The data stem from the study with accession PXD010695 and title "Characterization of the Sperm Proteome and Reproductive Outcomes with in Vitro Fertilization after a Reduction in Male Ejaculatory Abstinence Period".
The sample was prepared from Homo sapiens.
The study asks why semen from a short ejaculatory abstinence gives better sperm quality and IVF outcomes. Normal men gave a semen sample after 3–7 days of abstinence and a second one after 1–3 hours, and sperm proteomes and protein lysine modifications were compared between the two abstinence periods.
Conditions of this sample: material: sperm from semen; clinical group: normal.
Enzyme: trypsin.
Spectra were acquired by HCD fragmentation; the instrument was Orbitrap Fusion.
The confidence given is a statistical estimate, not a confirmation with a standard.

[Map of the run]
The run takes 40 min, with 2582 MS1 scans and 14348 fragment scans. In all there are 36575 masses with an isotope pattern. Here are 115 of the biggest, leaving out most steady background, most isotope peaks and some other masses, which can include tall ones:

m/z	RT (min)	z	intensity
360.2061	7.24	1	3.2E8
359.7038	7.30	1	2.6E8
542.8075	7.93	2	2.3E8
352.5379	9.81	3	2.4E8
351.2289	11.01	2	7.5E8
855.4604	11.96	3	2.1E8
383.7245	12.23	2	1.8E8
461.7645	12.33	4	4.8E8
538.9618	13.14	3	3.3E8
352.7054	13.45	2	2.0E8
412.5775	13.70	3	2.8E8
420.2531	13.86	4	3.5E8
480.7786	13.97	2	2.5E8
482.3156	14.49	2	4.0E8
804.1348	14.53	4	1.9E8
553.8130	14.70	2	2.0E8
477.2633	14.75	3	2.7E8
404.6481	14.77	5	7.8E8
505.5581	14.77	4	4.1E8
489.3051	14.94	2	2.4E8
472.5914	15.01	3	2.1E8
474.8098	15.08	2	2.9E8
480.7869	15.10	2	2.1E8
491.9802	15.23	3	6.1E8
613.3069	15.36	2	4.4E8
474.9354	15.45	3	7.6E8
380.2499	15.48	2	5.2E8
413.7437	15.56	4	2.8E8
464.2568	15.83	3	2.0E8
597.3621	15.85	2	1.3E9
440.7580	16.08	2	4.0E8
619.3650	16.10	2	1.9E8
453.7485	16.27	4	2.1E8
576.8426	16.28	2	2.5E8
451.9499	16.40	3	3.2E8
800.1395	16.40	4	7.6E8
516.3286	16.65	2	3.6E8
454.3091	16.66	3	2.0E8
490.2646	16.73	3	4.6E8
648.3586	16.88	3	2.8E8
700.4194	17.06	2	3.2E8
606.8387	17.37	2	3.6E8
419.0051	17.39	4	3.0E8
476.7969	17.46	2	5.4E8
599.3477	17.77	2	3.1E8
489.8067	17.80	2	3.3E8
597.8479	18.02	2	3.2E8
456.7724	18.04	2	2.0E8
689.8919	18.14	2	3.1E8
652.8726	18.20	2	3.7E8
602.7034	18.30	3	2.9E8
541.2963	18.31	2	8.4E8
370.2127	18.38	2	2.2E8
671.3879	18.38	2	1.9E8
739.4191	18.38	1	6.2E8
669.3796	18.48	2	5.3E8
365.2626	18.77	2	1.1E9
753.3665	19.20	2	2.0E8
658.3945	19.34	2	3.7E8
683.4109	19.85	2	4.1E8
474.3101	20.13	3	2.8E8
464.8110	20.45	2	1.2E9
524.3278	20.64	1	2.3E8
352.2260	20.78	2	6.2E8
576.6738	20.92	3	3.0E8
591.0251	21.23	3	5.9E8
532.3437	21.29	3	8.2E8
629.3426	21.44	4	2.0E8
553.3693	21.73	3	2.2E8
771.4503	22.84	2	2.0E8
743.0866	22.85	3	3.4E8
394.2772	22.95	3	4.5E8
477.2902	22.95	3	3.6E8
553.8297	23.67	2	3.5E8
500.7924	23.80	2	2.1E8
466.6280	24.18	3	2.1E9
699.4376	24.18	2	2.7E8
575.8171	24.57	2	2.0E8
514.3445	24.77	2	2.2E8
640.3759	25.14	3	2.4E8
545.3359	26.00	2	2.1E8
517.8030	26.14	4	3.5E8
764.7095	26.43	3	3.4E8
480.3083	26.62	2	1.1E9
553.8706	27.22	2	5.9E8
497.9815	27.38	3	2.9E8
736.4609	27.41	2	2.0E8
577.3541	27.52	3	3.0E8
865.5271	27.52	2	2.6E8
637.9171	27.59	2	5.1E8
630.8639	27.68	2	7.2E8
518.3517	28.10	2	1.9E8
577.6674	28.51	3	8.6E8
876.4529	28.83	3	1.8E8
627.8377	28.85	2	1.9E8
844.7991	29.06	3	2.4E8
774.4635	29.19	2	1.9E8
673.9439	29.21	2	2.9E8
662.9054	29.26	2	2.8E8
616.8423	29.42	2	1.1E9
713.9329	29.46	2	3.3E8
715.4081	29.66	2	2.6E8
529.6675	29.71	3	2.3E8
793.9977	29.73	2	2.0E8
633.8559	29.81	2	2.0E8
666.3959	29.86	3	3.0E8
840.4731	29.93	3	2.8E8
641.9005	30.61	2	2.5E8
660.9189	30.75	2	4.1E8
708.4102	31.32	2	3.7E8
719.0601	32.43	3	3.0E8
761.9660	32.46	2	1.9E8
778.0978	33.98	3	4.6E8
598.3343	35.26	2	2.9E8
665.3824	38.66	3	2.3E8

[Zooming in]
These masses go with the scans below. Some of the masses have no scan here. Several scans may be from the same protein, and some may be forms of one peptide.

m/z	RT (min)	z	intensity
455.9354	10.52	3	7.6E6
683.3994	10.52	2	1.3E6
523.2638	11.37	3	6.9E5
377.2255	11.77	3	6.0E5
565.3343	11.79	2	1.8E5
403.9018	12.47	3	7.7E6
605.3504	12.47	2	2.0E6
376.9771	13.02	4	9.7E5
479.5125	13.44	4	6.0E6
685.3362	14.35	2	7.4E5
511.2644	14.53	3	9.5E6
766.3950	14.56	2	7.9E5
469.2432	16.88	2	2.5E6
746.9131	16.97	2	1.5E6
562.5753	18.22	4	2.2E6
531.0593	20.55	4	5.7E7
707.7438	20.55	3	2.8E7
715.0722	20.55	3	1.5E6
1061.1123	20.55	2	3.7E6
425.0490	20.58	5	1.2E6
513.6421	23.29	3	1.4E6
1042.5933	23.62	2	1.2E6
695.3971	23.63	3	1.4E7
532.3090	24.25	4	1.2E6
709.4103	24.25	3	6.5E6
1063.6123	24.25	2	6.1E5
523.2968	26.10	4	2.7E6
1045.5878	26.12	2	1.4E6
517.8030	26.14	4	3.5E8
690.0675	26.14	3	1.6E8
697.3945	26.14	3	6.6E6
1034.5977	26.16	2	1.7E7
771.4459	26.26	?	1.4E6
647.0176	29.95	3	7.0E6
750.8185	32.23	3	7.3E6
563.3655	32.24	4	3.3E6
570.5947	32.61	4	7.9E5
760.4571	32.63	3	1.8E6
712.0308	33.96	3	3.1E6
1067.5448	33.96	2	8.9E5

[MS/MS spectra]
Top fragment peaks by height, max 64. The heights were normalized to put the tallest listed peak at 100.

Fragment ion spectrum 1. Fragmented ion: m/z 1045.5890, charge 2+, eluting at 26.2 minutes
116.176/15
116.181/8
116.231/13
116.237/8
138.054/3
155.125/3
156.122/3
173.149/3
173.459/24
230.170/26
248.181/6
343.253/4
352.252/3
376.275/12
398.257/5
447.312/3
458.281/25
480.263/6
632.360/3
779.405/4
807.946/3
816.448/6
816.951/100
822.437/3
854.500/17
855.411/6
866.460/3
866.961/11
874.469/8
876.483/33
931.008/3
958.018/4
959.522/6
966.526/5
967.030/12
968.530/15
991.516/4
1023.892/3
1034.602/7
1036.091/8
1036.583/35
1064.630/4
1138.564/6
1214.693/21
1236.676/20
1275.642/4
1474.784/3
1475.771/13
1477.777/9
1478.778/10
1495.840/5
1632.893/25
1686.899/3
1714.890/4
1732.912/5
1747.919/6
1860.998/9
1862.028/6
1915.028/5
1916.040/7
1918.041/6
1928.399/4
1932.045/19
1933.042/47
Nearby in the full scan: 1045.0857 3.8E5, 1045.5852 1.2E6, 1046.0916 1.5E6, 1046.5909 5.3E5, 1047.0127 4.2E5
Interpreted peaks:
y1 +K(tmt) 376.275
y2 +A 447.312
y5 +LMY 854.500
y6 +D(na) 991.516
y8 +K(tmt)F 1495.840
y9 +H 1632.893
y9²⁺ 816.951
y10 +D 1747.919
y10²⁺ 874.469
b1 +(tmt)-L 343.253
b2 +D 458.281
b6 1236.676
b9²⁺ +LMY 822.437
b10 +A 1714.890
y9-H2O²⁺ 807.946
a10 1686.899
parent-H2O²⁺ 1036.583
int HK(tmt)FD(na) 779.405
whole tag 230.170
Matches:
1) (tmt)-LDHK(tmt)FDLMYAK(tmt) with a sodium ion in place of a proton (+21.982 Da); the site is not settled, 0.90
From: Tubulin alpha-1A chain (TUBA1A, Q71U36) (or a close relative)

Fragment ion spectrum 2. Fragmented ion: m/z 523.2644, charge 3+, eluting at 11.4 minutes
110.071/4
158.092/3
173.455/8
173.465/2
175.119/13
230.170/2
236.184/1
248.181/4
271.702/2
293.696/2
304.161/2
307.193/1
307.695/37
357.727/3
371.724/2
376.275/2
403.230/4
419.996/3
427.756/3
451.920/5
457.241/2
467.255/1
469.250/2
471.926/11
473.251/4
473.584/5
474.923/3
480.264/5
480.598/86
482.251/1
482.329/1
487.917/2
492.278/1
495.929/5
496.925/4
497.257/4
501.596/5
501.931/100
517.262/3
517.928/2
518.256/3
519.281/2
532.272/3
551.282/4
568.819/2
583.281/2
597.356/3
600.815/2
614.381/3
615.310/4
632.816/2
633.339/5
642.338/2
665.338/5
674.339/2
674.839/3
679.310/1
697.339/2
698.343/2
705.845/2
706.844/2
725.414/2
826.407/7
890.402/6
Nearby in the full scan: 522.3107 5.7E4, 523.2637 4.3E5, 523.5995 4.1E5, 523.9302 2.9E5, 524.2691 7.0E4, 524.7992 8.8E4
Interpreted peaks:
y1 +R 175.119
y2 +E 304.161
y3 +V 403.230
y4 +E 532.272
y5 +M(ox) 679.310
b3 +(tmt)-RLD 614.381
b3²⁺ 307.695
b4²⁺ +Q 371.724
b7²⁺ +M(ox)M(ox)E 583.281
b8²⁺ +V 632.816
b9²⁺ +E 697.339
y1-NH3 158.092
y5-CH4SO 615.310
y7-CH4SO 890.402
b2-NH3 482.329
b3-NH3 597.356
b4-NH3 725.414
parent-CH4SO³⁺ 501.931
parent-H2O³⁺ 517.262
whole tag 230.170
Matches:
1) (tmt)-RLDQM(ox)M(ox)EVER, 0.99
From: Cilia- and flagella-associated protein 45 (CFAP45, Q9UL16)

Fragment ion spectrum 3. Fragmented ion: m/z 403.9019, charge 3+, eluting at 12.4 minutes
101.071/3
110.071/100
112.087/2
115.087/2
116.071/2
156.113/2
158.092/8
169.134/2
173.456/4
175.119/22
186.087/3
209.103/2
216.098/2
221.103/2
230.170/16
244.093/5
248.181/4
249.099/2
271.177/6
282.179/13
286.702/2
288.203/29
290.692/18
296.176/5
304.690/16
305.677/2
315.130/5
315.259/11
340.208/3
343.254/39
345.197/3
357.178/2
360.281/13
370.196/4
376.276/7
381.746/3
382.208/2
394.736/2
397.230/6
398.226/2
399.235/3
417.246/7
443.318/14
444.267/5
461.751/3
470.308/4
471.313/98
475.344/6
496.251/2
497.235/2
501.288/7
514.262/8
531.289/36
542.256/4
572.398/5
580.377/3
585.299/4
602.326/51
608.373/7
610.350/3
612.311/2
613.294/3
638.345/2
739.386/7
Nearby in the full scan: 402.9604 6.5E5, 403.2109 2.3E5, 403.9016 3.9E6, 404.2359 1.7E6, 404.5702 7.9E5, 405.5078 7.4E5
Interpreted peaks:
y1 +R 175.119
y2 +L 288.203
y3 +E 417.246
y4 +N 531.289
y5 +A 602.326
y6 +H 739.386
y6²⁺ 370.196
b1 +(tmt)-L 343.254
b2 +Q 471.313
b3 +H 608.373
b3²⁺ 304.690
b4²⁺ +A 340.208
b5²⁺ +N 397.230
b6²⁺ +E 461.751
y1-NH3 158.092
y2-NH3 271.177
y3-H2O 399.235
y4-NH3 514.262
y5-NH3 585.299
b3-NH3²⁺ 296.176
a1 315.259
a2 443.318
a3 580.377
parent-NH3³⁺ 398.226
int AN 186.087
int HA 209.103
int NE-CO 216.098
int NE 244.093
int ANE 315.130
int NEL 357.178
immonium Q 101.071
immonium H 110.071
immonium R-NH3 112.087
whole tag 230.170
Matches:
1) (tmt)-LQHANELR, 0.99
From: Cilia- and flagella-associated protein 45 (CFAP45, Q9UL16)

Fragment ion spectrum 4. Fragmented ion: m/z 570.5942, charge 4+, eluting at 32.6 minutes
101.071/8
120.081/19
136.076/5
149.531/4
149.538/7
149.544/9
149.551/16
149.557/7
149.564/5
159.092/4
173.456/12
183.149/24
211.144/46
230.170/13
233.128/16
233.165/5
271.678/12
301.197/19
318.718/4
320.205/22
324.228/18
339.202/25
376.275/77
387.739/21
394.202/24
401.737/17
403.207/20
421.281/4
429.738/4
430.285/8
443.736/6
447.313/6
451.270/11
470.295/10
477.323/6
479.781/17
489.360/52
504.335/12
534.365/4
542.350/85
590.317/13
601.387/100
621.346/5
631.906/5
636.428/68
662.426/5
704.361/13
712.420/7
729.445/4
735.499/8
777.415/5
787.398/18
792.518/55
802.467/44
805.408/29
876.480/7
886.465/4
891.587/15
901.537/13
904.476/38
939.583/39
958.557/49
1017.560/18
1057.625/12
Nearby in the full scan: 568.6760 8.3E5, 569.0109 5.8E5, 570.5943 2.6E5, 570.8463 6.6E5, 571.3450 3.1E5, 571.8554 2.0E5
Interpreted peaks:
y1 +K(tmt) 376.275
y2 +Q 504.335
y3 +P 601.387
y3²⁺ 301.197
y4 +Q 729.445
y6 +PL 939.583
y6²⁺ 470.295
y9²⁺ +PII 631.906
b2 +(tmt)-SL 430.285
b3 +C(cam) 590.317
b4 +N 704.361
b5 +T 805.408
b6 +V 904.476
b7 +I 1017.560
y4-NH3 712.420
b5-H2O 787.398
b6-H2O 886.465
a5 777.415
a6 876.480
int IPI 324.228
int PLQ 339.202
int PIIP 421.281
int PIIPL 534.365
int PIIPLQ 662.426
immonium Q 101.071
whole tag 230.170
Matches:
1) (tmt)-SLC(cam)NTVIPIIPLQPQK(tmt), 0.99
From: E3 ubiquitin-protein ligase UBR1 (UBR1, Q8IWV7)

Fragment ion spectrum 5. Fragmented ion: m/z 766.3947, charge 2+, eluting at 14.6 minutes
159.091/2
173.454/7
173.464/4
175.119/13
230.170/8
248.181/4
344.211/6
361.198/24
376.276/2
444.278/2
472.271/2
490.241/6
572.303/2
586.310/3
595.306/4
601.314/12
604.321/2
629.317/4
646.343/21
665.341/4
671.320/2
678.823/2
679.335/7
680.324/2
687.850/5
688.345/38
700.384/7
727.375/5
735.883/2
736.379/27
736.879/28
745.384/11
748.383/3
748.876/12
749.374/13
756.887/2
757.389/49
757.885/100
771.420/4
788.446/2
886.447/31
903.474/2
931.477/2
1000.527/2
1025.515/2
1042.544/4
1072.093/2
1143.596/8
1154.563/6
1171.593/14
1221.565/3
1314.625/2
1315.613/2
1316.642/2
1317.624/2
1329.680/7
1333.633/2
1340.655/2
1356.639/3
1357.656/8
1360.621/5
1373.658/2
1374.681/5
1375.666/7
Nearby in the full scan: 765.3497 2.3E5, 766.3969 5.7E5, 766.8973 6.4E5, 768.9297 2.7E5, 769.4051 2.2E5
Interpreted peaks:
y1 +R 175.119
y2 +W 361.198
y3 +E 490.241
y4 +R 646.343
y7 +VAD 931.477
b1 +(tmt)-N 344.211
b2 +Q 472.271
b3 +E 601.314
b4 +V 700.384
b5 +A 771.420
b6 +D 886.447
b7 +R 1042.544
b8 +E 1171.593
b9 +W 1357.656
b9²⁺ 679.335
y4-NH3 629.317
b7-NH3 1025.515
b8-NH3 1154.563
b9-NH3 1340.655
a2 444.278
a8 1143.596
a9 1329.680
parent-H2O²⁺ 757.389
parent-NH3²⁺ 757.885
immonium W 159.091
whole tag 230.170
Matches:
1) (tmt)-NQEVADREWR, 0.99
From: Cilia- and flagella-associated protein 45 (CFAP45, Q9UL16)

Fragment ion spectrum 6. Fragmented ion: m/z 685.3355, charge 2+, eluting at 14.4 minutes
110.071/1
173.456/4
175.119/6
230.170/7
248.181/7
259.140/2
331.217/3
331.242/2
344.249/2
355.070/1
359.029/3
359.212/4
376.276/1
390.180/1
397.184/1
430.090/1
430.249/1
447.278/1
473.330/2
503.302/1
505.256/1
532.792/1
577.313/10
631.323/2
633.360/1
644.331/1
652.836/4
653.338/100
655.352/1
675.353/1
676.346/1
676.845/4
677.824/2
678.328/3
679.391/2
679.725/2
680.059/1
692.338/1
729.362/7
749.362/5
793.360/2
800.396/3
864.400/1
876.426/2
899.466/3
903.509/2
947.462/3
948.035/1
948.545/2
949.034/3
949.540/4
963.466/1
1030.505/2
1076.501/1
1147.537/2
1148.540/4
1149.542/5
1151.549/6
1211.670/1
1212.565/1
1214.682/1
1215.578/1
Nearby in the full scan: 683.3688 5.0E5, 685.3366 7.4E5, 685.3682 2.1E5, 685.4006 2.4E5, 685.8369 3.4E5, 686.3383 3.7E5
Interpreted peaks:
y1 +R 175.119
y5 577.313
y6 +D 692.338
b1 +(tmt)-E 359.212
b2 +A 430.249
b4 +TM(ox) 678.328
b5 +D 793.360
b6 +A 864.400
b7 +V 963.466
y2-NH3 259.140
y3-NH3 390.180
y8-CH4SO 876.426
y9-CH4SO 947.462
b5-CH4SO 729.362
b6-CH4SO 800.396
b7-CH4SO 899.466
b8-CH4SO 1030.505
b8-H2O 1076.501
a1 331.217
a3 503.302
parent-CH4SO²⁺ 653.338
whole tag 230.170
Matches:
1) (tmt)-EATM(ox)DAVMTR, 0.90
From: Cilia- and flagella-associated protein 45 (CFAP45, Q9UL16)

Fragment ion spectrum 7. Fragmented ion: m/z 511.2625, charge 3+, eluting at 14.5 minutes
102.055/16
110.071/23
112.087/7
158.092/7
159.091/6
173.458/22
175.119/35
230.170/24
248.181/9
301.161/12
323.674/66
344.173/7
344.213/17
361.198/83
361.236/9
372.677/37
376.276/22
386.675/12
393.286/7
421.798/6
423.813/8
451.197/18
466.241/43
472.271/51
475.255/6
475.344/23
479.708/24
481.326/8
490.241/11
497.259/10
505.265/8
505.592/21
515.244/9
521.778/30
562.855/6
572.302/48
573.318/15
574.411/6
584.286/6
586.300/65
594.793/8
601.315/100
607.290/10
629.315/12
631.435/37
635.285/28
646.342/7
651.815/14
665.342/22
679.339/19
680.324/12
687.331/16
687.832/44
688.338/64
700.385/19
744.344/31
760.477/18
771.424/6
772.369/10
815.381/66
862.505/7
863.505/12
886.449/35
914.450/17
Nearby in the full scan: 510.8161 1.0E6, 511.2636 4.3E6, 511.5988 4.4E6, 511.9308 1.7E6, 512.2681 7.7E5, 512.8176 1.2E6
The same neutral mass as scan 5, at another charge and at about the same time. The peaks in common include scan 5's b4, b5, b6, b9²⁺, y1, y2, y3 and y4.
Interpreted peaks:
y1 +R 175.119
y2 +W 361.198
y3 +E 490.241
y4 +R 646.342
y4²⁺ 323.674
y7²⁺ +VAD 466.241
y9²⁺ +QE 594.793
b1 +(tmt)-N 344.213
b2 +Q 472.271
b3 +E 601.315
b4 +V 700.385
b5 +A 771.424
b6 +D 886.449
b7²⁺ +R 521.778
b8²⁺ +E 586.300
b9²⁺ +W 679.339
y1-NH3 158.092
y2-NH3 344.173
y4-NH3 629.315
y5-NH3 744.344
y5-NH3²⁺ 372.677
y6-NH3 815.381
y7-NH3 914.450
b3-NH3 584.286
a3 573.318
parent-H2O³⁺ 505.265
parent-NH3³⁺ 505.592
immonium E 102.055
immonium R-NH3 112.087
immonium W 159.091
whole tag 230.170
Matches:
1) (tmt)-NQEVADREWR, 0.90
From: Cilia- and flagella-associated protein 45 (CFAP45, Q9UL16)
Apparently also in the isolation window: (tmt)-MNC(cam)HEGVVK(tmt), charge 3, m/z 511.28; its peaks: y1 376.276, b2 475.255, y2 475.344, y3 574.411, y4 631.435, b3 635.285, y5 760.477

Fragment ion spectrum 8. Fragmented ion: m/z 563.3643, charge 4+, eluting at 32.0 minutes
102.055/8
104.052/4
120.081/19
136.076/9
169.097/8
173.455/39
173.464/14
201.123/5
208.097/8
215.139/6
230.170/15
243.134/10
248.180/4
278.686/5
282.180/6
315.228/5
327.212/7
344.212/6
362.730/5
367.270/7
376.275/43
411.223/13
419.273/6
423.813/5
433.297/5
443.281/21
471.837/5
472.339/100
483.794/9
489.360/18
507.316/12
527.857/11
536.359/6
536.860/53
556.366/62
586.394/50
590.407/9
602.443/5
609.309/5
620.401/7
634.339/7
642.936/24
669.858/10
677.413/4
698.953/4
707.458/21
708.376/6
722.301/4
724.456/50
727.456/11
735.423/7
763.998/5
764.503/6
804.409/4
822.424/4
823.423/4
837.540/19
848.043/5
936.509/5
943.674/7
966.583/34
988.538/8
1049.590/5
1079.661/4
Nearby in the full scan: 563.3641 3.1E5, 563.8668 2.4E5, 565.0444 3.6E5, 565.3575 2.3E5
Interpreted peaks:
y1 +K(tmt) 376.275
y2²⁺ +K(tmt) 367.270
y3²⁺ +I 423.813
y4 +P 943.674
y4²⁺ 472.339
y4³⁺ 315.228
y5²⁺ +E 536.860
y6²⁺ +V 586.394
y7²⁺ +L 642.936
y8²⁺ +E 707.458
y9²⁺ +L 763.998
y11²⁺ +PA 848.043
b1 +(tmt)-N 344.212
b2 +V 443.281
b3 +I 556.366
b5 +PA 724.456
b6 +L 837.540
b7 +E 966.583
b8 +L 1079.661
y5-H2O²⁺ 527.857
int PA 169.097
int LE-CO 215.139
int LE 243.134
int IPA 282.180
int PALE 411.223
immonium E 102.055
whole tag 230.170
y9²⁺+i 764.503
Matches:
1) (tmt)-NVIPALELVEPIK(tmt)K(tmt), 0.99
From: Prosaposin (PSAP, P07602)

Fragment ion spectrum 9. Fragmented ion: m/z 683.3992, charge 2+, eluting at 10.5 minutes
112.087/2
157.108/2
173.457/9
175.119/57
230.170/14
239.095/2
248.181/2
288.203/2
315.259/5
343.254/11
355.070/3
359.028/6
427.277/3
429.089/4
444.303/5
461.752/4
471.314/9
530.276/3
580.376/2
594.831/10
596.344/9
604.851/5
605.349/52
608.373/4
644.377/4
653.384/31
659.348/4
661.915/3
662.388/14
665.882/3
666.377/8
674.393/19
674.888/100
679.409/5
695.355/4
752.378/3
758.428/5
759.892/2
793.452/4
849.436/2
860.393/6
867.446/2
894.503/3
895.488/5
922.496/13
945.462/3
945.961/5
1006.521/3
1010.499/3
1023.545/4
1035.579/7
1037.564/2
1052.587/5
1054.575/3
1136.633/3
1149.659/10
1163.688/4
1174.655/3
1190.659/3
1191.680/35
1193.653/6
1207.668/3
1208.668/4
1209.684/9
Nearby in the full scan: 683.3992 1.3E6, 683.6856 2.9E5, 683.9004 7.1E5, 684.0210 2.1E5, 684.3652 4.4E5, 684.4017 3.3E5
Relative to scan 3, this peptide measures about 156.10 Da heavier. The peaks in common include scan 3's b1, b2, b3, b6²⁺ and y1. Moved by the same mass: that scan's y2 to 444.303 (y3 here), y5 to 758.428 (y6 here), y6 to 895.488 (y7 here).
Interpreted peaks:
y1 +R 175.119
y3 +LR 444.303
y6 +ANE 758.428
y7 +H 895.488
y8 +Q 1023.545
b1 +(tmt)-L 343.254
b2 +Q 471.314
b3 +H 608.373
b4 +A 679.409
b5 +N 793.452
b6 +E 922.496
b6²⁺ 461.752
b7 +L 1035.579
b8 +R 1191.680
b8²⁺ 596.344
y1-H2O 157.108
y3-NH3 427.277
y8-NH3 1006.521
b4-NH3 662.388
b8-NH3 1174.655
a1 315.259
a3 580.376
a6 894.503
a8 1163.688
parent-H2O²⁺ 674.393
parent-NH3²⁺ 674.888
immonium R-NH3 112.087
whole tag 230.170
Matches:
1) (tmt)-LQHANELRR, 0.99
From: Cilia- and flagella-associated protein 45 (CFAP45, Q9UL16)

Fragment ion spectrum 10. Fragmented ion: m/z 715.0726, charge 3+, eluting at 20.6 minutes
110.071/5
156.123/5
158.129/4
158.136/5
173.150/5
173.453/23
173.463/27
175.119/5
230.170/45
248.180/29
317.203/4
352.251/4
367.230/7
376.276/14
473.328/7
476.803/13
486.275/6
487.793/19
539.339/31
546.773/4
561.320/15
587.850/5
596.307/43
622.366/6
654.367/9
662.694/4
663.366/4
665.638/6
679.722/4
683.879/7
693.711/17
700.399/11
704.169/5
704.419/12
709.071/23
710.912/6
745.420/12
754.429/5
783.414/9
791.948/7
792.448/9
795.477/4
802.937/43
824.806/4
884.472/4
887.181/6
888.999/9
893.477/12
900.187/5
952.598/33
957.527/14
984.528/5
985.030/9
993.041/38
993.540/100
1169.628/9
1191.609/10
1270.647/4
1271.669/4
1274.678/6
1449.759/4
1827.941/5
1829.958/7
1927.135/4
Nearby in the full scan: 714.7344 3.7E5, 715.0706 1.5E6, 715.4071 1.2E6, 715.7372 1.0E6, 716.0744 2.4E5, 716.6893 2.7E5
Interpreted peaks: no assignments
Matches: unidentified

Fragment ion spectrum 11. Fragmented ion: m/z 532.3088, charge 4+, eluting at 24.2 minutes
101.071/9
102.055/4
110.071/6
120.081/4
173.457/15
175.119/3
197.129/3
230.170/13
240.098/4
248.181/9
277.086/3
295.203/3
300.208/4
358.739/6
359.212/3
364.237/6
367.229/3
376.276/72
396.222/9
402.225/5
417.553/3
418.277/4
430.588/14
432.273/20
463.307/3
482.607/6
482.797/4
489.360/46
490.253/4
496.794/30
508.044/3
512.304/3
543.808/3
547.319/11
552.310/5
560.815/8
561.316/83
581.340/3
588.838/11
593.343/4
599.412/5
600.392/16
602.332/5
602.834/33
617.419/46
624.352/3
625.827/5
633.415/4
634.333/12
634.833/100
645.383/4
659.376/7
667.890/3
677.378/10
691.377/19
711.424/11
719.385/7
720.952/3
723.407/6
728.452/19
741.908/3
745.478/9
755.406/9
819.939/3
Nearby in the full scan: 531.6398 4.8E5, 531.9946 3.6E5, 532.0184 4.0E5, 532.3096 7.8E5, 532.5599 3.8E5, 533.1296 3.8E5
Interpreted peaks:
y1 +K(tmt) 376.276
y2 +I 489.360
y3 +Q 617.419
y4 +Q 745.478
b1 +(tmt)-E 359.212
b2²⁺ +K(tmt) 358.739
b3²⁺ +F 432.273
b4²⁺ +E 496.794
b5²⁺ +E 561.316
b6²⁺ +M(ox) 634.833
b7²⁺ +I 691.377
b8²⁺ +Q 755.406
y3-H2O 599.412
y3-NH3 600.392
y4-NH3 728.452
b5-H2O²⁺ 552.310
b6-H2O²⁺ 625.827
int EM(ox) 277.086
immonium Q 101.071
immonium E 102.055
immonium F 120.081
whole tag 230.170
Matches:
1) (tmt)-EK(tmt)FEEM(ox)IQQIK(tmt), 0.99
From: T-complex protein 1 subunit epsilon (CCT5, P48643)

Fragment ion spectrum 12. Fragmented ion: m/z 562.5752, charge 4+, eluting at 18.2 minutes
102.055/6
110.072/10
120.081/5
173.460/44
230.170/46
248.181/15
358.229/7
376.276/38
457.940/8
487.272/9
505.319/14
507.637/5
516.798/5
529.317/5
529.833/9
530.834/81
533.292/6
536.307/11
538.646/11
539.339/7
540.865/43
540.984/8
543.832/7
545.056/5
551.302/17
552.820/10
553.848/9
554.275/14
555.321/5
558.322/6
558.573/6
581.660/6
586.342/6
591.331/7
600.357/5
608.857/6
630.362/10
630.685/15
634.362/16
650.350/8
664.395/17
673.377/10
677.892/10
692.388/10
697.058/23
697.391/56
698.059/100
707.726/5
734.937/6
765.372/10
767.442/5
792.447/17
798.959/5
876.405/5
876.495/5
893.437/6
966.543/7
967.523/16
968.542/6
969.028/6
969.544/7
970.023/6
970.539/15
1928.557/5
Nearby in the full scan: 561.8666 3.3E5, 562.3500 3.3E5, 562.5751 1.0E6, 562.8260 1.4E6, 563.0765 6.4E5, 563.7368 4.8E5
Interpreted peaks:
y1 +K(tmt) 376.276
y2 +E 505.319
y3 +E 634.362
y5 +LE 876.495
y6²⁺ +R 516.798
y11³⁺ 630.362
b2 +(tmt)-EQ 487.272
b3 +I 600.357
b5²⁺ +EK(tmt) 543.832
b7³⁺ +ER 457.940
b9³⁺ +LE 538.646
b10³⁺ +E 581.660
b7-NH3²⁺ 677.892
b9-NH3²⁺ 798.959
parent-NH3⁴⁺ 558.322
immonium E 102.055
whole tag 230.170
parent-NH3⁴⁺+i 558.573
Matches:
1) (tmt)-EQIEK(tmt)ERLEEEK(tmt), 0.99
From: Cilia- and flagella-associated protein 45 (CFAP45, Q9UL16)

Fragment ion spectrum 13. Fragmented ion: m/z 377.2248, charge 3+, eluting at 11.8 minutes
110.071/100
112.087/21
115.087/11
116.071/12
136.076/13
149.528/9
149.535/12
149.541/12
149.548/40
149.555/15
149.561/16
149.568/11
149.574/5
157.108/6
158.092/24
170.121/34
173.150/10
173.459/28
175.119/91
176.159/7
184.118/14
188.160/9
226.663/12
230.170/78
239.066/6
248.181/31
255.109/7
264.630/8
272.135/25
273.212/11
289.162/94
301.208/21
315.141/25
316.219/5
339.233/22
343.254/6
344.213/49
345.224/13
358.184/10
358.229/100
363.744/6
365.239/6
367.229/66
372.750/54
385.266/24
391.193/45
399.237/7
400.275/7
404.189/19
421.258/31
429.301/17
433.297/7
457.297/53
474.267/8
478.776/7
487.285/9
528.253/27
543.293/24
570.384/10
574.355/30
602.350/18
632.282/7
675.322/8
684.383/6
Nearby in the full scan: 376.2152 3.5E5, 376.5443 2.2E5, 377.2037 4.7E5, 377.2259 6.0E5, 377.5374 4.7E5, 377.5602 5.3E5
Interpreted peaks:
y1 +R 175.119
y2 +N 289.162
y3 +D 404.189
b1 +(tmt)-N 344.213
b2 +L 457.297
b3 +I 570.384
b4²⁺ +R 363.744
b5²⁺ +D 421.258
y1-H2O 157.108
y1-NH3 158.092
y2-NH3 272.135
a1 316.219
a2 429.301
immonium R-NH3 112.087
whole tag 230.170
Matches:
1) (tmt)-NLIRDNR, 0.99
From: T-complex protein 1 subunit epsilon (CCT5, P48643)

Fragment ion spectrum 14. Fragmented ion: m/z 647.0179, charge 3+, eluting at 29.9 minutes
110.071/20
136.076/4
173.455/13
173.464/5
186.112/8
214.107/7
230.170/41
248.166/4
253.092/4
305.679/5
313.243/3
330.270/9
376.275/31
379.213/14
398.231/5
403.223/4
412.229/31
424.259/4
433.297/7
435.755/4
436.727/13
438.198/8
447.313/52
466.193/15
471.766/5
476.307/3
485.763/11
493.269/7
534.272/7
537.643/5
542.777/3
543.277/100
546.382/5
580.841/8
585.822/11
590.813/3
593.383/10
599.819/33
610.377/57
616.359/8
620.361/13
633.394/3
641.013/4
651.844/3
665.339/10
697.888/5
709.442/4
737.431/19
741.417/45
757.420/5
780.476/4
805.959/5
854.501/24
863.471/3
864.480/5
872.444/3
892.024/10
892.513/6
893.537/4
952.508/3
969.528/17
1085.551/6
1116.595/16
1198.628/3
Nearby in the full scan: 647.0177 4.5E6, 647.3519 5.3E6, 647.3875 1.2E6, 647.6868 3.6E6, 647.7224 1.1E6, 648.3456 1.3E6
Against scan 1, this peptide measures about 151.13 Da lighter. Recurring here: that scan's y1, y2 and y5. Shifted by that mass: scan 1's b6 to 1085.551.
Interpreted peaks:
y1 +K(tmt) 376.275
y2 +A 447.313
y3 +Y 610.377
y4 +M 741.417
y5 +L 854.501
y6 +D 969.528
y7 +F 1116.595
b4²⁺ 412.229
b5²⁺ +F 485.763
b6 +D 1085.551
b6²⁺ 543.277
b7 +L 1198.628
b7²⁺ 599.819
b8²⁺ +M 665.339
b4-H2O²⁺ 403.223
b5-H2O 952.508
b6-H2O²⁺ 534.272
b7-H2O²⁺ 590.813
parent-H2O³⁺ 641.013
int DH 253.092
immonium H 110.071
immonium Y 136.076
whole tag 230.170
Matches:
1) (tmt)-LDHK(succ)FDLMYAK(tmt), 0.90
From: Tubulin alpha-1A chain (TUBA1A, Q71U36) (or a close relative)

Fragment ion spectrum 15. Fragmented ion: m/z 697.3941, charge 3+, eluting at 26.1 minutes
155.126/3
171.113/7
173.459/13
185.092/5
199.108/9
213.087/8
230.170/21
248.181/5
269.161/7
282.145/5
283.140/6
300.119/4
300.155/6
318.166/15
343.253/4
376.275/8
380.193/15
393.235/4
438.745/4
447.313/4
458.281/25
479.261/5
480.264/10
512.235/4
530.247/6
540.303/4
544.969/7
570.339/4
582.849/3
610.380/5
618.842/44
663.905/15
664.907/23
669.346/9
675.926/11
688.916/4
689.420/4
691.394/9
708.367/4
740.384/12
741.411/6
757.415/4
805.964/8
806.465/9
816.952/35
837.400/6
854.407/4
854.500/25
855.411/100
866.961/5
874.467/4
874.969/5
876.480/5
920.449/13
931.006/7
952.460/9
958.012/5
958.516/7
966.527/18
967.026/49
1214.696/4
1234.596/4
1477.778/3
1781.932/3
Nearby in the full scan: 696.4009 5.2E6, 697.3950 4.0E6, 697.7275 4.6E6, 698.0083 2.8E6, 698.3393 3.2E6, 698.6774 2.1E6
Same neutral mass as scan 1, at another charge and at about the same time. The peaks in common include scan 1's b1, b2, y1, y2, y5, y9²⁺ and y10²⁺.
Interpreted peaks:
y1 +K(tmt) 376.275
y2 +A 447.313
y3 +Y 610.380
y4 +M 741.411
y5 +L 854.500
y9²⁺ 816.952
y9³⁺ 544.969
y10²⁺ +D 874.467
b1 +(tmt)-L 343.253
b2 +D 458.281
b6²⁺ 618.842
parent-H2O³⁺ 691.394
int DHK(tmt)F 757.415
whole tag 230.170
y10²⁺+i 874.969
Matches:
1) (tmt)-LDHK(tmt)FDLMYAK(tmt) with a sodium ion in place of a proton (+21.982 Da); the site is not settled, 0.90
From: Tubulin alpha-1A chain (TUBA1A, Q71U36) (or a close relative)

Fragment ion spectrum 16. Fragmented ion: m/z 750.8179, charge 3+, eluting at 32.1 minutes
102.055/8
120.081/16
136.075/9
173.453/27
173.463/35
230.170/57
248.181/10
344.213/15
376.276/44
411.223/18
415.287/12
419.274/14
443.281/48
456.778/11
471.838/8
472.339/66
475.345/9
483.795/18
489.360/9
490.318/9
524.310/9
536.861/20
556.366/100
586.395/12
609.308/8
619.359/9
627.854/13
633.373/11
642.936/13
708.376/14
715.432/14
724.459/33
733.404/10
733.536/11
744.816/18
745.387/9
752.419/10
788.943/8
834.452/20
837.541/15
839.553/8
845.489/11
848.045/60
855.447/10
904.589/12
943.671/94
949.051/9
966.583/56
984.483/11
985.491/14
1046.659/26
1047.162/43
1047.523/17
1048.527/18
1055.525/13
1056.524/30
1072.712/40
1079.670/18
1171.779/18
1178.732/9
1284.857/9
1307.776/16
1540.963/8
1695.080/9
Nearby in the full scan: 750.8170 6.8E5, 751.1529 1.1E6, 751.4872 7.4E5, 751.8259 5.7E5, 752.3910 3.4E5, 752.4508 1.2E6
Same neutral mass as scan 8, at another charge and at about the same time. Shared peaks include scan 8's b8, y1, y4, y4²⁺, y5²⁺, y6²⁺, y7²⁺ and y11²⁺.
Interpreted peaks:
y1 +K(tmt) 376.276
y2 +K(tmt) 733.536
y4 +PI 943.671
y4²⁺ 472.339
y5 +E 1072.712
y5²⁺ 536.861
y6 +V 1171.779
y6²⁺ 586.395
y7 +L 1284.857
y7²⁺ 642.936
y11 1695.080
y11²⁺ 848.045
y12²⁺ +I 904.589
b1 +(tmt)-N 344.213
b2 +V 443.281
b3 +I 556.366
b5 +PA 724.459
b6 +L 837.541
b7 +E 966.583
b8 +L 1079.670
b9 +V 1178.732
b10 +E 1307.776
a2 415.287
parent-H2O³⁺ 744.816
int PALE 411.223
int PALEL 524.310
immonium E 102.055
whole tag 230.170
Matches:
1) (tmt)-NVIPALELVEPIK(tmt)K(tmt), 0.99
From: Prosaposin (PSAP, P07602)

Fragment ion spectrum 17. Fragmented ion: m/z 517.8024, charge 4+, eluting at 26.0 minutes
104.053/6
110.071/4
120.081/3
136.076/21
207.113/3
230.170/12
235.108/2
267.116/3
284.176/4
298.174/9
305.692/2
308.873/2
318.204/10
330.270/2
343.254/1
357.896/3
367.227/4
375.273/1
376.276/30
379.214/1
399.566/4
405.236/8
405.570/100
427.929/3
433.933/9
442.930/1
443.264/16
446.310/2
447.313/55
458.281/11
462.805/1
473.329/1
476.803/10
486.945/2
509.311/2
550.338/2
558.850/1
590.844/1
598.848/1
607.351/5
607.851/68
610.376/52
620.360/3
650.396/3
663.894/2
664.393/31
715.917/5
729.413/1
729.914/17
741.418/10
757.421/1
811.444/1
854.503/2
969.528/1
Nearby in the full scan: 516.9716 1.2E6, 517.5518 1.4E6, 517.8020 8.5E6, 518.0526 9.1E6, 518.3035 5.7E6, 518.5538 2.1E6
Against scan 15, the neutral mass is about 21.98 Da lighter. The peaks in common include scan 15's b1, b2, y1, y2, y3, y4 and y5. Moved by the same mass, divided by the ion's charge: scan 15's b6²⁺ to 607.851.
Interpreted peaks:
y1 +K(tmt) 376.276
y2 +A 447.313
y3 +Y 610.376
y3²⁺ 305.692
y4 +M 741.418
y5 +L 854.503
y6 +D 969.528
b1 +(tmt)-L 343.254
b2 +D 458.281
b3²⁺ +H 298.174
b4²⁺ +K(tmt) 476.803
b4³⁺ 318.204
b5²⁺ +F 550.338
b5³⁺ 367.227
b6²⁺ +D 607.851
b6³⁺ 405.570
b7²⁺ +L 664.393
b7³⁺ 443.264
b8²⁺ +M 729.914
b8³⁺ 486.945
b9²⁺ +Y 811.444
b6-H2O²⁺ 598.848
int YA-CO 207.113
int YA 235.108
int K(tmt)FD 620.360
int DHK(tmt)F 757.421
immonium M 104.053
immonium H 110.071
immonium F 120.081
immonium Y 136.076
whole tag 230.170
Matches:
1) (tmt)-LDHK(tmt)FDLMYAK(tmt), 0.99
From: Tubulin alpha-1A chain (TUBA1A, Q71U36) (or a close relative)

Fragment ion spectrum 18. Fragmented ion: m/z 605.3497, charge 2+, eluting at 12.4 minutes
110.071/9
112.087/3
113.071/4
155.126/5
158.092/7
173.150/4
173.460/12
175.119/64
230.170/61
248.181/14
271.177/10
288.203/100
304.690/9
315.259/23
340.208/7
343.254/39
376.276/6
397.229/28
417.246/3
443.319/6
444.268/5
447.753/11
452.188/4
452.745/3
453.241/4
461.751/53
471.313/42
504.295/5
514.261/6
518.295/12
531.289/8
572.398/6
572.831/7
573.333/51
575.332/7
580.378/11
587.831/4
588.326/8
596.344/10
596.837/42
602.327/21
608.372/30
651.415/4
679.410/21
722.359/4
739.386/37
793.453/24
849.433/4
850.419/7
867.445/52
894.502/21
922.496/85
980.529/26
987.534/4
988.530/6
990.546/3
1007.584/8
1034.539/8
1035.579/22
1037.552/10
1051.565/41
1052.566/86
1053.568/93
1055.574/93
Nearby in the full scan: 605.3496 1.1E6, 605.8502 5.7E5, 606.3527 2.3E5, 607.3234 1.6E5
Same neutral mass as scan 3, in a different charge state and at about the same time. The peaks in common include that scan's b5²⁺, b6²⁺, y1, y2, y3, y4, y5 and y6.
Interpreted peaks:
y1 +R 175.119
y2 +L 288.203
y3 +E 417.246
y4 +N 531.289
y5 +A 602.327
y6 +H 739.386
y7 +Q 867.445
b1 +(tmt)-L 343.254
b2 +Q 471.313
b3 +H 608.372
b4 +A 679.410
b4²⁺ 340.208
b5 +N 793.453
b5²⁺ 397.229
b6 +E 922.496
b6²⁺ 461.751
b7 +L 1035.579
b7²⁺ 518.295
y1-NH3 158.092
y2-NH3 271.177
y4-NH3 514.261
y6-NH3 722.359
y7-H2O 849.433
y7-NH3 850.419
b6-H2O²⁺ 452.745
b6-NH3²⁺ 453.241
a1 315.259
a2 443.319
a3 580.378
a4 651.415
a6 894.502
a7 1007.584
parent-H2O²⁺ 596.344
parent-NH3²⁺ 596.837
int HANE 452.188
immonium H 110.071
immonium R-NH3 112.087
whole tag 230.170
Matches:
1) (tmt)-LQHANELR, 0.99
From: Cilia- and flagella-associated protein 45 (CFAP45, Q9UL16)

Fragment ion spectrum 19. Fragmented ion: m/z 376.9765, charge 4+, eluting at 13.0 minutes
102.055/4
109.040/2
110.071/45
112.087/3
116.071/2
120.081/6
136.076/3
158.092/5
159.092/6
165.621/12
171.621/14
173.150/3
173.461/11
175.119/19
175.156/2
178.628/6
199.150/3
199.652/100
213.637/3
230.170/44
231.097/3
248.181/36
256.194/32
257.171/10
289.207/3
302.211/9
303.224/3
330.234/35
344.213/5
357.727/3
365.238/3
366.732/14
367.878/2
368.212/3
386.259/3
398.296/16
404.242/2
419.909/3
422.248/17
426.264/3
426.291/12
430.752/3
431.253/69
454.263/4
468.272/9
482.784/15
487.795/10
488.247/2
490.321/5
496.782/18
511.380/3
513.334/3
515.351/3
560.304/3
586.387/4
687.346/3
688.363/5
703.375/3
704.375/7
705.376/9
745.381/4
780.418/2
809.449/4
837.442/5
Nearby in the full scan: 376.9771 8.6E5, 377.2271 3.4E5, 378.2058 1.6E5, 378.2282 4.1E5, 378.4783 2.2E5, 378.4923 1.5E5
Interpreted peaks: no assignments
Matches: no confident match

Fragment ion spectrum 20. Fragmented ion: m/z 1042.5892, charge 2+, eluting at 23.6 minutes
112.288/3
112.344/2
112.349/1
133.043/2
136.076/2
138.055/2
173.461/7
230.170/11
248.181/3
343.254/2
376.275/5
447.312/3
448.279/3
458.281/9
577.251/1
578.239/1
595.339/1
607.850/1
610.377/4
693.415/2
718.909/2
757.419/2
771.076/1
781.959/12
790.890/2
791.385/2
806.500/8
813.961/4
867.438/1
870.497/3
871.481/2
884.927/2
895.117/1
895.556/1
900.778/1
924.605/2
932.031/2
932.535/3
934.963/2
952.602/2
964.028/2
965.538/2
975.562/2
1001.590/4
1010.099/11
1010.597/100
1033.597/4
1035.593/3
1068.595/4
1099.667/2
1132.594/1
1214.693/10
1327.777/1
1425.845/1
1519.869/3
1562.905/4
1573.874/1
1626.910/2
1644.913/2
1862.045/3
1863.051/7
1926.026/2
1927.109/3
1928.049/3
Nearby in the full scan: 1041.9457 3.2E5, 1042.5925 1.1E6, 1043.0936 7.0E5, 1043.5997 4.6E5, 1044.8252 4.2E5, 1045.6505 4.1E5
Compared with scan 17, the neutral mass is about 15.98 Da heavier. Recurring here: that scan's b1, b2, b6²⁺, y1, y2 and y3. Shifted by that mass: that scan's y4 to 757.419, y5 to 870.497.
Interpreted peaks:
y1 +K(tmt) 376.275
y2 +A 447.312
y3 +Y 610.377
y4 +M(ox) 757.419
y5 +L 870.497
y7 +FD 1132.594
y9 +HK(tmt) 1626.910
y9²⁺ 813.961
y10²⁺ +D 871.481
b1 +(tmt)-L 343.254
b2 +D 458.281
b3 +H 595.339
b4 +K(tmt) 952.602
b5 +F 1099.667
b6 +D 1214.693
b6²⁺ 607.850
b7 +L 1327.777
y4-CH4SO 693.415
y5-CH4SO 806.500
y7-CH4SO 1068.595
y8-CH4SO 1425.845
y9-CH4SO 1562.905
y9-CH4SO²⁺ 781.959
b9-CH4SO 1573.874
b10-CH4SO 1644.913
a4 924.605
parent-CH4SO²⁺ 1010.597
parent-H2O²⁺ 1033.597
immonium Y 136.076
whole tag 230.170
Matches:
1) (tmt)-LDHK(tmt)FDLM(ox)YAK(tmt), 0.90
From: Tubulin alpha-1A chain (TUBA1A, Q71U36) (or a close relative)

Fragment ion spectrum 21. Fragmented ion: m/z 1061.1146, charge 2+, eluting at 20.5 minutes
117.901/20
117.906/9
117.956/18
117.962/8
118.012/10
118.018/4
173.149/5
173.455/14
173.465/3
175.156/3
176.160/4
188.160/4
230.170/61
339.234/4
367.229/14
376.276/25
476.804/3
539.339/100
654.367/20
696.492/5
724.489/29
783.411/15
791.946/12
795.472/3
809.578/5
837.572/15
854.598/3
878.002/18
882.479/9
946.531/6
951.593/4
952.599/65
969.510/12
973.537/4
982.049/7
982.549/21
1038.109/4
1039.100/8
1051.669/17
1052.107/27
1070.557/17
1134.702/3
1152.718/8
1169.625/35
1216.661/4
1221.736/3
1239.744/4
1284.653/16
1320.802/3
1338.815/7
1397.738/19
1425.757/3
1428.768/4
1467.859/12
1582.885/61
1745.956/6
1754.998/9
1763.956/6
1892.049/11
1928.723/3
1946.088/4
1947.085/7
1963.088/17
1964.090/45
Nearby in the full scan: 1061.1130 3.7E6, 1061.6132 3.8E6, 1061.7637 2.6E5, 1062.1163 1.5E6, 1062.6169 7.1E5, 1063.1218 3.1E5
Interpreted peaks:
y1 +K(tmt) 376.276
y2 +Y 539.339
y3 +D 654.367
y4 +E 783.411
y5 +V 882.479
y6 +S 969.510
y7 +T 1070.557
y8 +V 1169.625
y9 +D 1284.653
y10 +L 1397.738
y11 +K(tmt) 1754.998
y11²⁺ 878.002
b1 +(tmt)-H 367.229
b2 +K(tmt) 724.489
b3 +L 837.572
b4 +D 952.599
b5 +V 1051.669
b6 +T 1152.718
b7 +S 1239.744
b8 +V 1338.815
b9 +E 1467.859
b10 +D 1582.885
b10²⁺ 791.946
b11 +Y 1745.956
b6-H2O 1134.702
b7-H2O 1221.736
b8-H2O 1320.802
a1 339.234
a2 696.492
a3 809.578
parent-H2O²⁺ 1052.107
whole tag 230.170
Matches:
1) (tmt)-HK(tmt)LDVTSVEDYK(tmt), 0.99
From: T-complex protein 1 subunit epsilon (CCT5, P48643)

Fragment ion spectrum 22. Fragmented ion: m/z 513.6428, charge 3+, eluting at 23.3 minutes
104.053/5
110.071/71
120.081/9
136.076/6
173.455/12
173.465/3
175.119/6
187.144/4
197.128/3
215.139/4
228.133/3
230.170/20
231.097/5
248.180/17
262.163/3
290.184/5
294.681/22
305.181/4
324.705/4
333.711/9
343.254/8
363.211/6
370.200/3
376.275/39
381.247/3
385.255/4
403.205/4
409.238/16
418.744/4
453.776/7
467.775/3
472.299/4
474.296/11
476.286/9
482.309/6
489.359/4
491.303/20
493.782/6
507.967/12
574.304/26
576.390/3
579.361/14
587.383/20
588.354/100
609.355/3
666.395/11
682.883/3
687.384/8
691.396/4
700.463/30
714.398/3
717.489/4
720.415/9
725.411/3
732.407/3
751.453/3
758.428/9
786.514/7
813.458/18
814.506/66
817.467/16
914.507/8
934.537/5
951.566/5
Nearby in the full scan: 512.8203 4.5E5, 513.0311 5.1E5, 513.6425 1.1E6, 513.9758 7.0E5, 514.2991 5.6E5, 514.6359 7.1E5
Interpreted peaks:
y1 +K(tmt) 376.275
y2 +D 491.303
y3 +P 588.354
y3²⁺ 294.681
y4 +H 725.411
y4²⁺ 363.211
b1 +(tmt)-I 343.254
b2 +M 474.296
b3 +L 587.383
b4 +L 700.463
b5 +N 814.506
b6 +H 951.566
b6²⁺ 476.286
b6-NH3 934.537
b6-NH3²⁺ 467.775
a5 786.514
parent-NH3³⁺ 507.967
int LN 228.133
immonium M 104.053
immonium H 110.071
whole tag 230.170
Matches:
1) (tmt)-IMLLNHPDK(tmt), 0.99
From: Mitochondrial import inner membrane translocase subunit TIM14 (DNAJC19, Q96DA6)
Apparently also in the isolation window: (tmt)-AASDIAMTELPPTHPIR, charge 4, m/z 513.03; its peaks: y1 175.119, y3 385.255, b4 574.304, b5 687.384, y6 720.415, b6 758.428, y7 817.467

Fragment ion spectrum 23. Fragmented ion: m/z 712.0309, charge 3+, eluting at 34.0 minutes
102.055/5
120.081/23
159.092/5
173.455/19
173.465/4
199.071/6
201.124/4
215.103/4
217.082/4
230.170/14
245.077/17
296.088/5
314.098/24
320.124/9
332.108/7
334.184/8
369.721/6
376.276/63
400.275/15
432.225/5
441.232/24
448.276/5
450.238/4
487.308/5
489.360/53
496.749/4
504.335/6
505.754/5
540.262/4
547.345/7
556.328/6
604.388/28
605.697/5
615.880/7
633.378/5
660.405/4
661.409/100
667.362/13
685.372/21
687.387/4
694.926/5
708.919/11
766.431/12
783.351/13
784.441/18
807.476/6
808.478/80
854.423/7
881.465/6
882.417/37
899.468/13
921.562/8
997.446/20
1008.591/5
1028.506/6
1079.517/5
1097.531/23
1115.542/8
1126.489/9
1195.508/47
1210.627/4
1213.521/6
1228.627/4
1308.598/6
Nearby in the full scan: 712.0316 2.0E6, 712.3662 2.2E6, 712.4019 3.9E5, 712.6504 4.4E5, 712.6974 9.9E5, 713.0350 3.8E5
Interpreted peaks:
y1 +K(tmt) 376.276
y2 +I 489.360
y3 +D 604.388
y4 +G 661.409
y5 +F 808.478
y6 +L 921.562
y7 +S 1008.591
b2 +(tmt)-AV 400.275
b3 +S 487.308
b5 +S(ph)E 783.351
b6 +V 882.417
b7 +D 997.446
b8 +E 1126.489
b9 +S 1213.521
y10-H2O²⁺ 667.362
b4-H3PO4 556.328
b5-H3PO4 685.372
b6-H3PO4 784.441
b7-H3PO4 899.468
b8-H3PO4 1028.506
b9-H3PO4 1115.542
b9-H2O 1195.508
b10-H3PO4 1228.627
b10-H2O 1308.598
a6 854.423
int ES-H2O 199.071
int SL 201.124
int VD 215.103
int ES 217.082
int DE 245.077
int DES-H2O 314.098
int FGD 320.124
int DES 332.108
immonium E 102.055
immonium F 120.081
whole tag 230.170
Matches:
1) (tmt)-AVSS(ph)EVDESLFGDIK(tmt), 0.95
From: Cilia- and flagella-associated protein 45 (CFAP45, Q9UL16)

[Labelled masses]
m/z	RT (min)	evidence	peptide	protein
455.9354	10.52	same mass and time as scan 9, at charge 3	(tmt)-LQHANELRR	CFAP45
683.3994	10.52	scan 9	(tmt)-LQHANELRR	CFAP45
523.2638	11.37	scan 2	(tmt)-RLDQM(ox)M(ox)EVER	CFAP45
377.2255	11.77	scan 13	(tmt)-NLIRDNR	CCT5
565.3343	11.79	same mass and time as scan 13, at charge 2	(tmt)-NLIRDNR	CCT5
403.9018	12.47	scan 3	(tmt)-LQHANELR	CFAP45
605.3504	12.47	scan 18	(tmt)-LQHANELR	CFAP45
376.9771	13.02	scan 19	unknown	-
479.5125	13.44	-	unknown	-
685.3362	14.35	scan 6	(tmt)-EATM(ox)DAVMTR	CFAP45
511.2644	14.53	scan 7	(tmt)-NQEVADREWR	CFAP45
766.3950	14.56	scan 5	(tmt)-NQEVADREWR	CFAP45
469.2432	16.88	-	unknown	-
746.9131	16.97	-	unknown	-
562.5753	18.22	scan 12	(tmt)-EQIEK(tmt)ERLEEEK(tmt)	CFAP45
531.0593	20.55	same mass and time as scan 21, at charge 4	(tmt)-HK(tmt)LDVTSVEDYK(tmt)	CCT5
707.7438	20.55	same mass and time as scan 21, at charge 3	(tmt)-HK(tmt)LDVTSVEDYK(tmt)	CCT5
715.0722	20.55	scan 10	unknown	-
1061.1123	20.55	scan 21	(tmt)-HK(tmt)LDVTSVEDYK(tmt)	CCT5
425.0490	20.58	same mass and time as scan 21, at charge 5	(tmt)-HK(tmt)LDVTSVEDYK(tmt)	CCT5
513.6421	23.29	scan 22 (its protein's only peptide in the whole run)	(tmt)-IMLLNHPDK(tmt)	DNAJC19 (rests on one peptide)
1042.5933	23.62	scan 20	(tmt)-LDHK(tmt)FDLM(ox)YAK(tmt)	TUBA1A (or a close relative)
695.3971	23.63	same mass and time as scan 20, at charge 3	(tmt)-LDHK(tmt)FDLM(ox)YAK(tmt)	TUBA1A (or a close relative)
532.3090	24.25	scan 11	(tmt)-EK(tmt)FEEM(ox)IQQIK(tmt)	CCT5
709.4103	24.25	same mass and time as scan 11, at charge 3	(tmt)-EK(tmt)FEEM(ox)IQQIK(tmt)	CCT5
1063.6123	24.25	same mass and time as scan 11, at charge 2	(tmt)-EK(tmt)FEEM(ox)IQQIK(tmt)	CCT5
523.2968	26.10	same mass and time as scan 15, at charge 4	(tmt)-LDHK(tmt)FDLMYAK(tmt) + a sodium ion in place of a proton (+21.982 Da) (site open)	TUBA1A (or a close relative)
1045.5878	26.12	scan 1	(tmt)-LDHK(tmt)FDLMYAK(tmt) and a sodium ion in place of a proton (+21.982 Da), position not fixed by the fragments	TUBA1A (or a close relative)
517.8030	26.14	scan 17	(tmt)-LDHK(tmt)FDLMYAK(tmt)	TUBA1A (or a close relative)
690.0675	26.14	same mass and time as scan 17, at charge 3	(tmt)-LDHK(tmt)FDLMYAK(tmt)	TUBA1A (or a close relative)
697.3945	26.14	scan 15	(tmt)-LDHK(tmt)FDLMYAK(tmt) + a sodium ion in place of a proton (+21.982 Da) (site open)	TUBA1A (or a close relative)
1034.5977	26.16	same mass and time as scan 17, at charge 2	(tmt)-LDHK(tmt)FDLMYAK(tmt)	TUBA1A (or a close relative)
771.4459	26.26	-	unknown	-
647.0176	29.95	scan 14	(tmt)-LDHK(succ)FDLMYAK(tmt)	TUBA1A (or a close relative)
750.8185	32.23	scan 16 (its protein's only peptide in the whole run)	(tmt)-NVIPALELVEPIK(tmt)K(tmt)	PSAP (rests on one peptide)
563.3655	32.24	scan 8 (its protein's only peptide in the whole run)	(tmt)-NVIPALELVEPIK(tmt)K(tmt)	PSAP (rests on one peptide)
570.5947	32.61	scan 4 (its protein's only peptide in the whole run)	(tmt)-SLC(cam)NTVIPIIPLQPQK(tmt)	UBR1 (rests on one peptide)
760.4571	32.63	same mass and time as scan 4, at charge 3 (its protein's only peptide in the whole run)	(tmt)-SLC(cam)NTVIPIIPLQPQK(tmt)	UBR1 (rests on one peptide)
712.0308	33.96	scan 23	(tmt)-AVSS(ph)EVDESLFGDIK(tmt)	CFAP45
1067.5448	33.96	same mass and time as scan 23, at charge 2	(tmt)-AVSS(ph)EVDESLFGDIK(tmt)	CFAP45

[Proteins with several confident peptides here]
- Scans 2, 3, 5, 6, 7, 9, 12, 18 and 23: 7 peptides of Cilia- and flagella-associated protein 45 (CFAP45, Q9UL16). These scans cover residues 29-43, 136-145, 227-236, 394-403, 455-466 and 472-480 of its 551 residues.
- Scans 11, 13 and 21: 3 peptides of T-complex protein 1 subunit epsilon (CCT5, P48643). These scans cover residues 264-275, 283-293 and 411-417 of its 541 residues.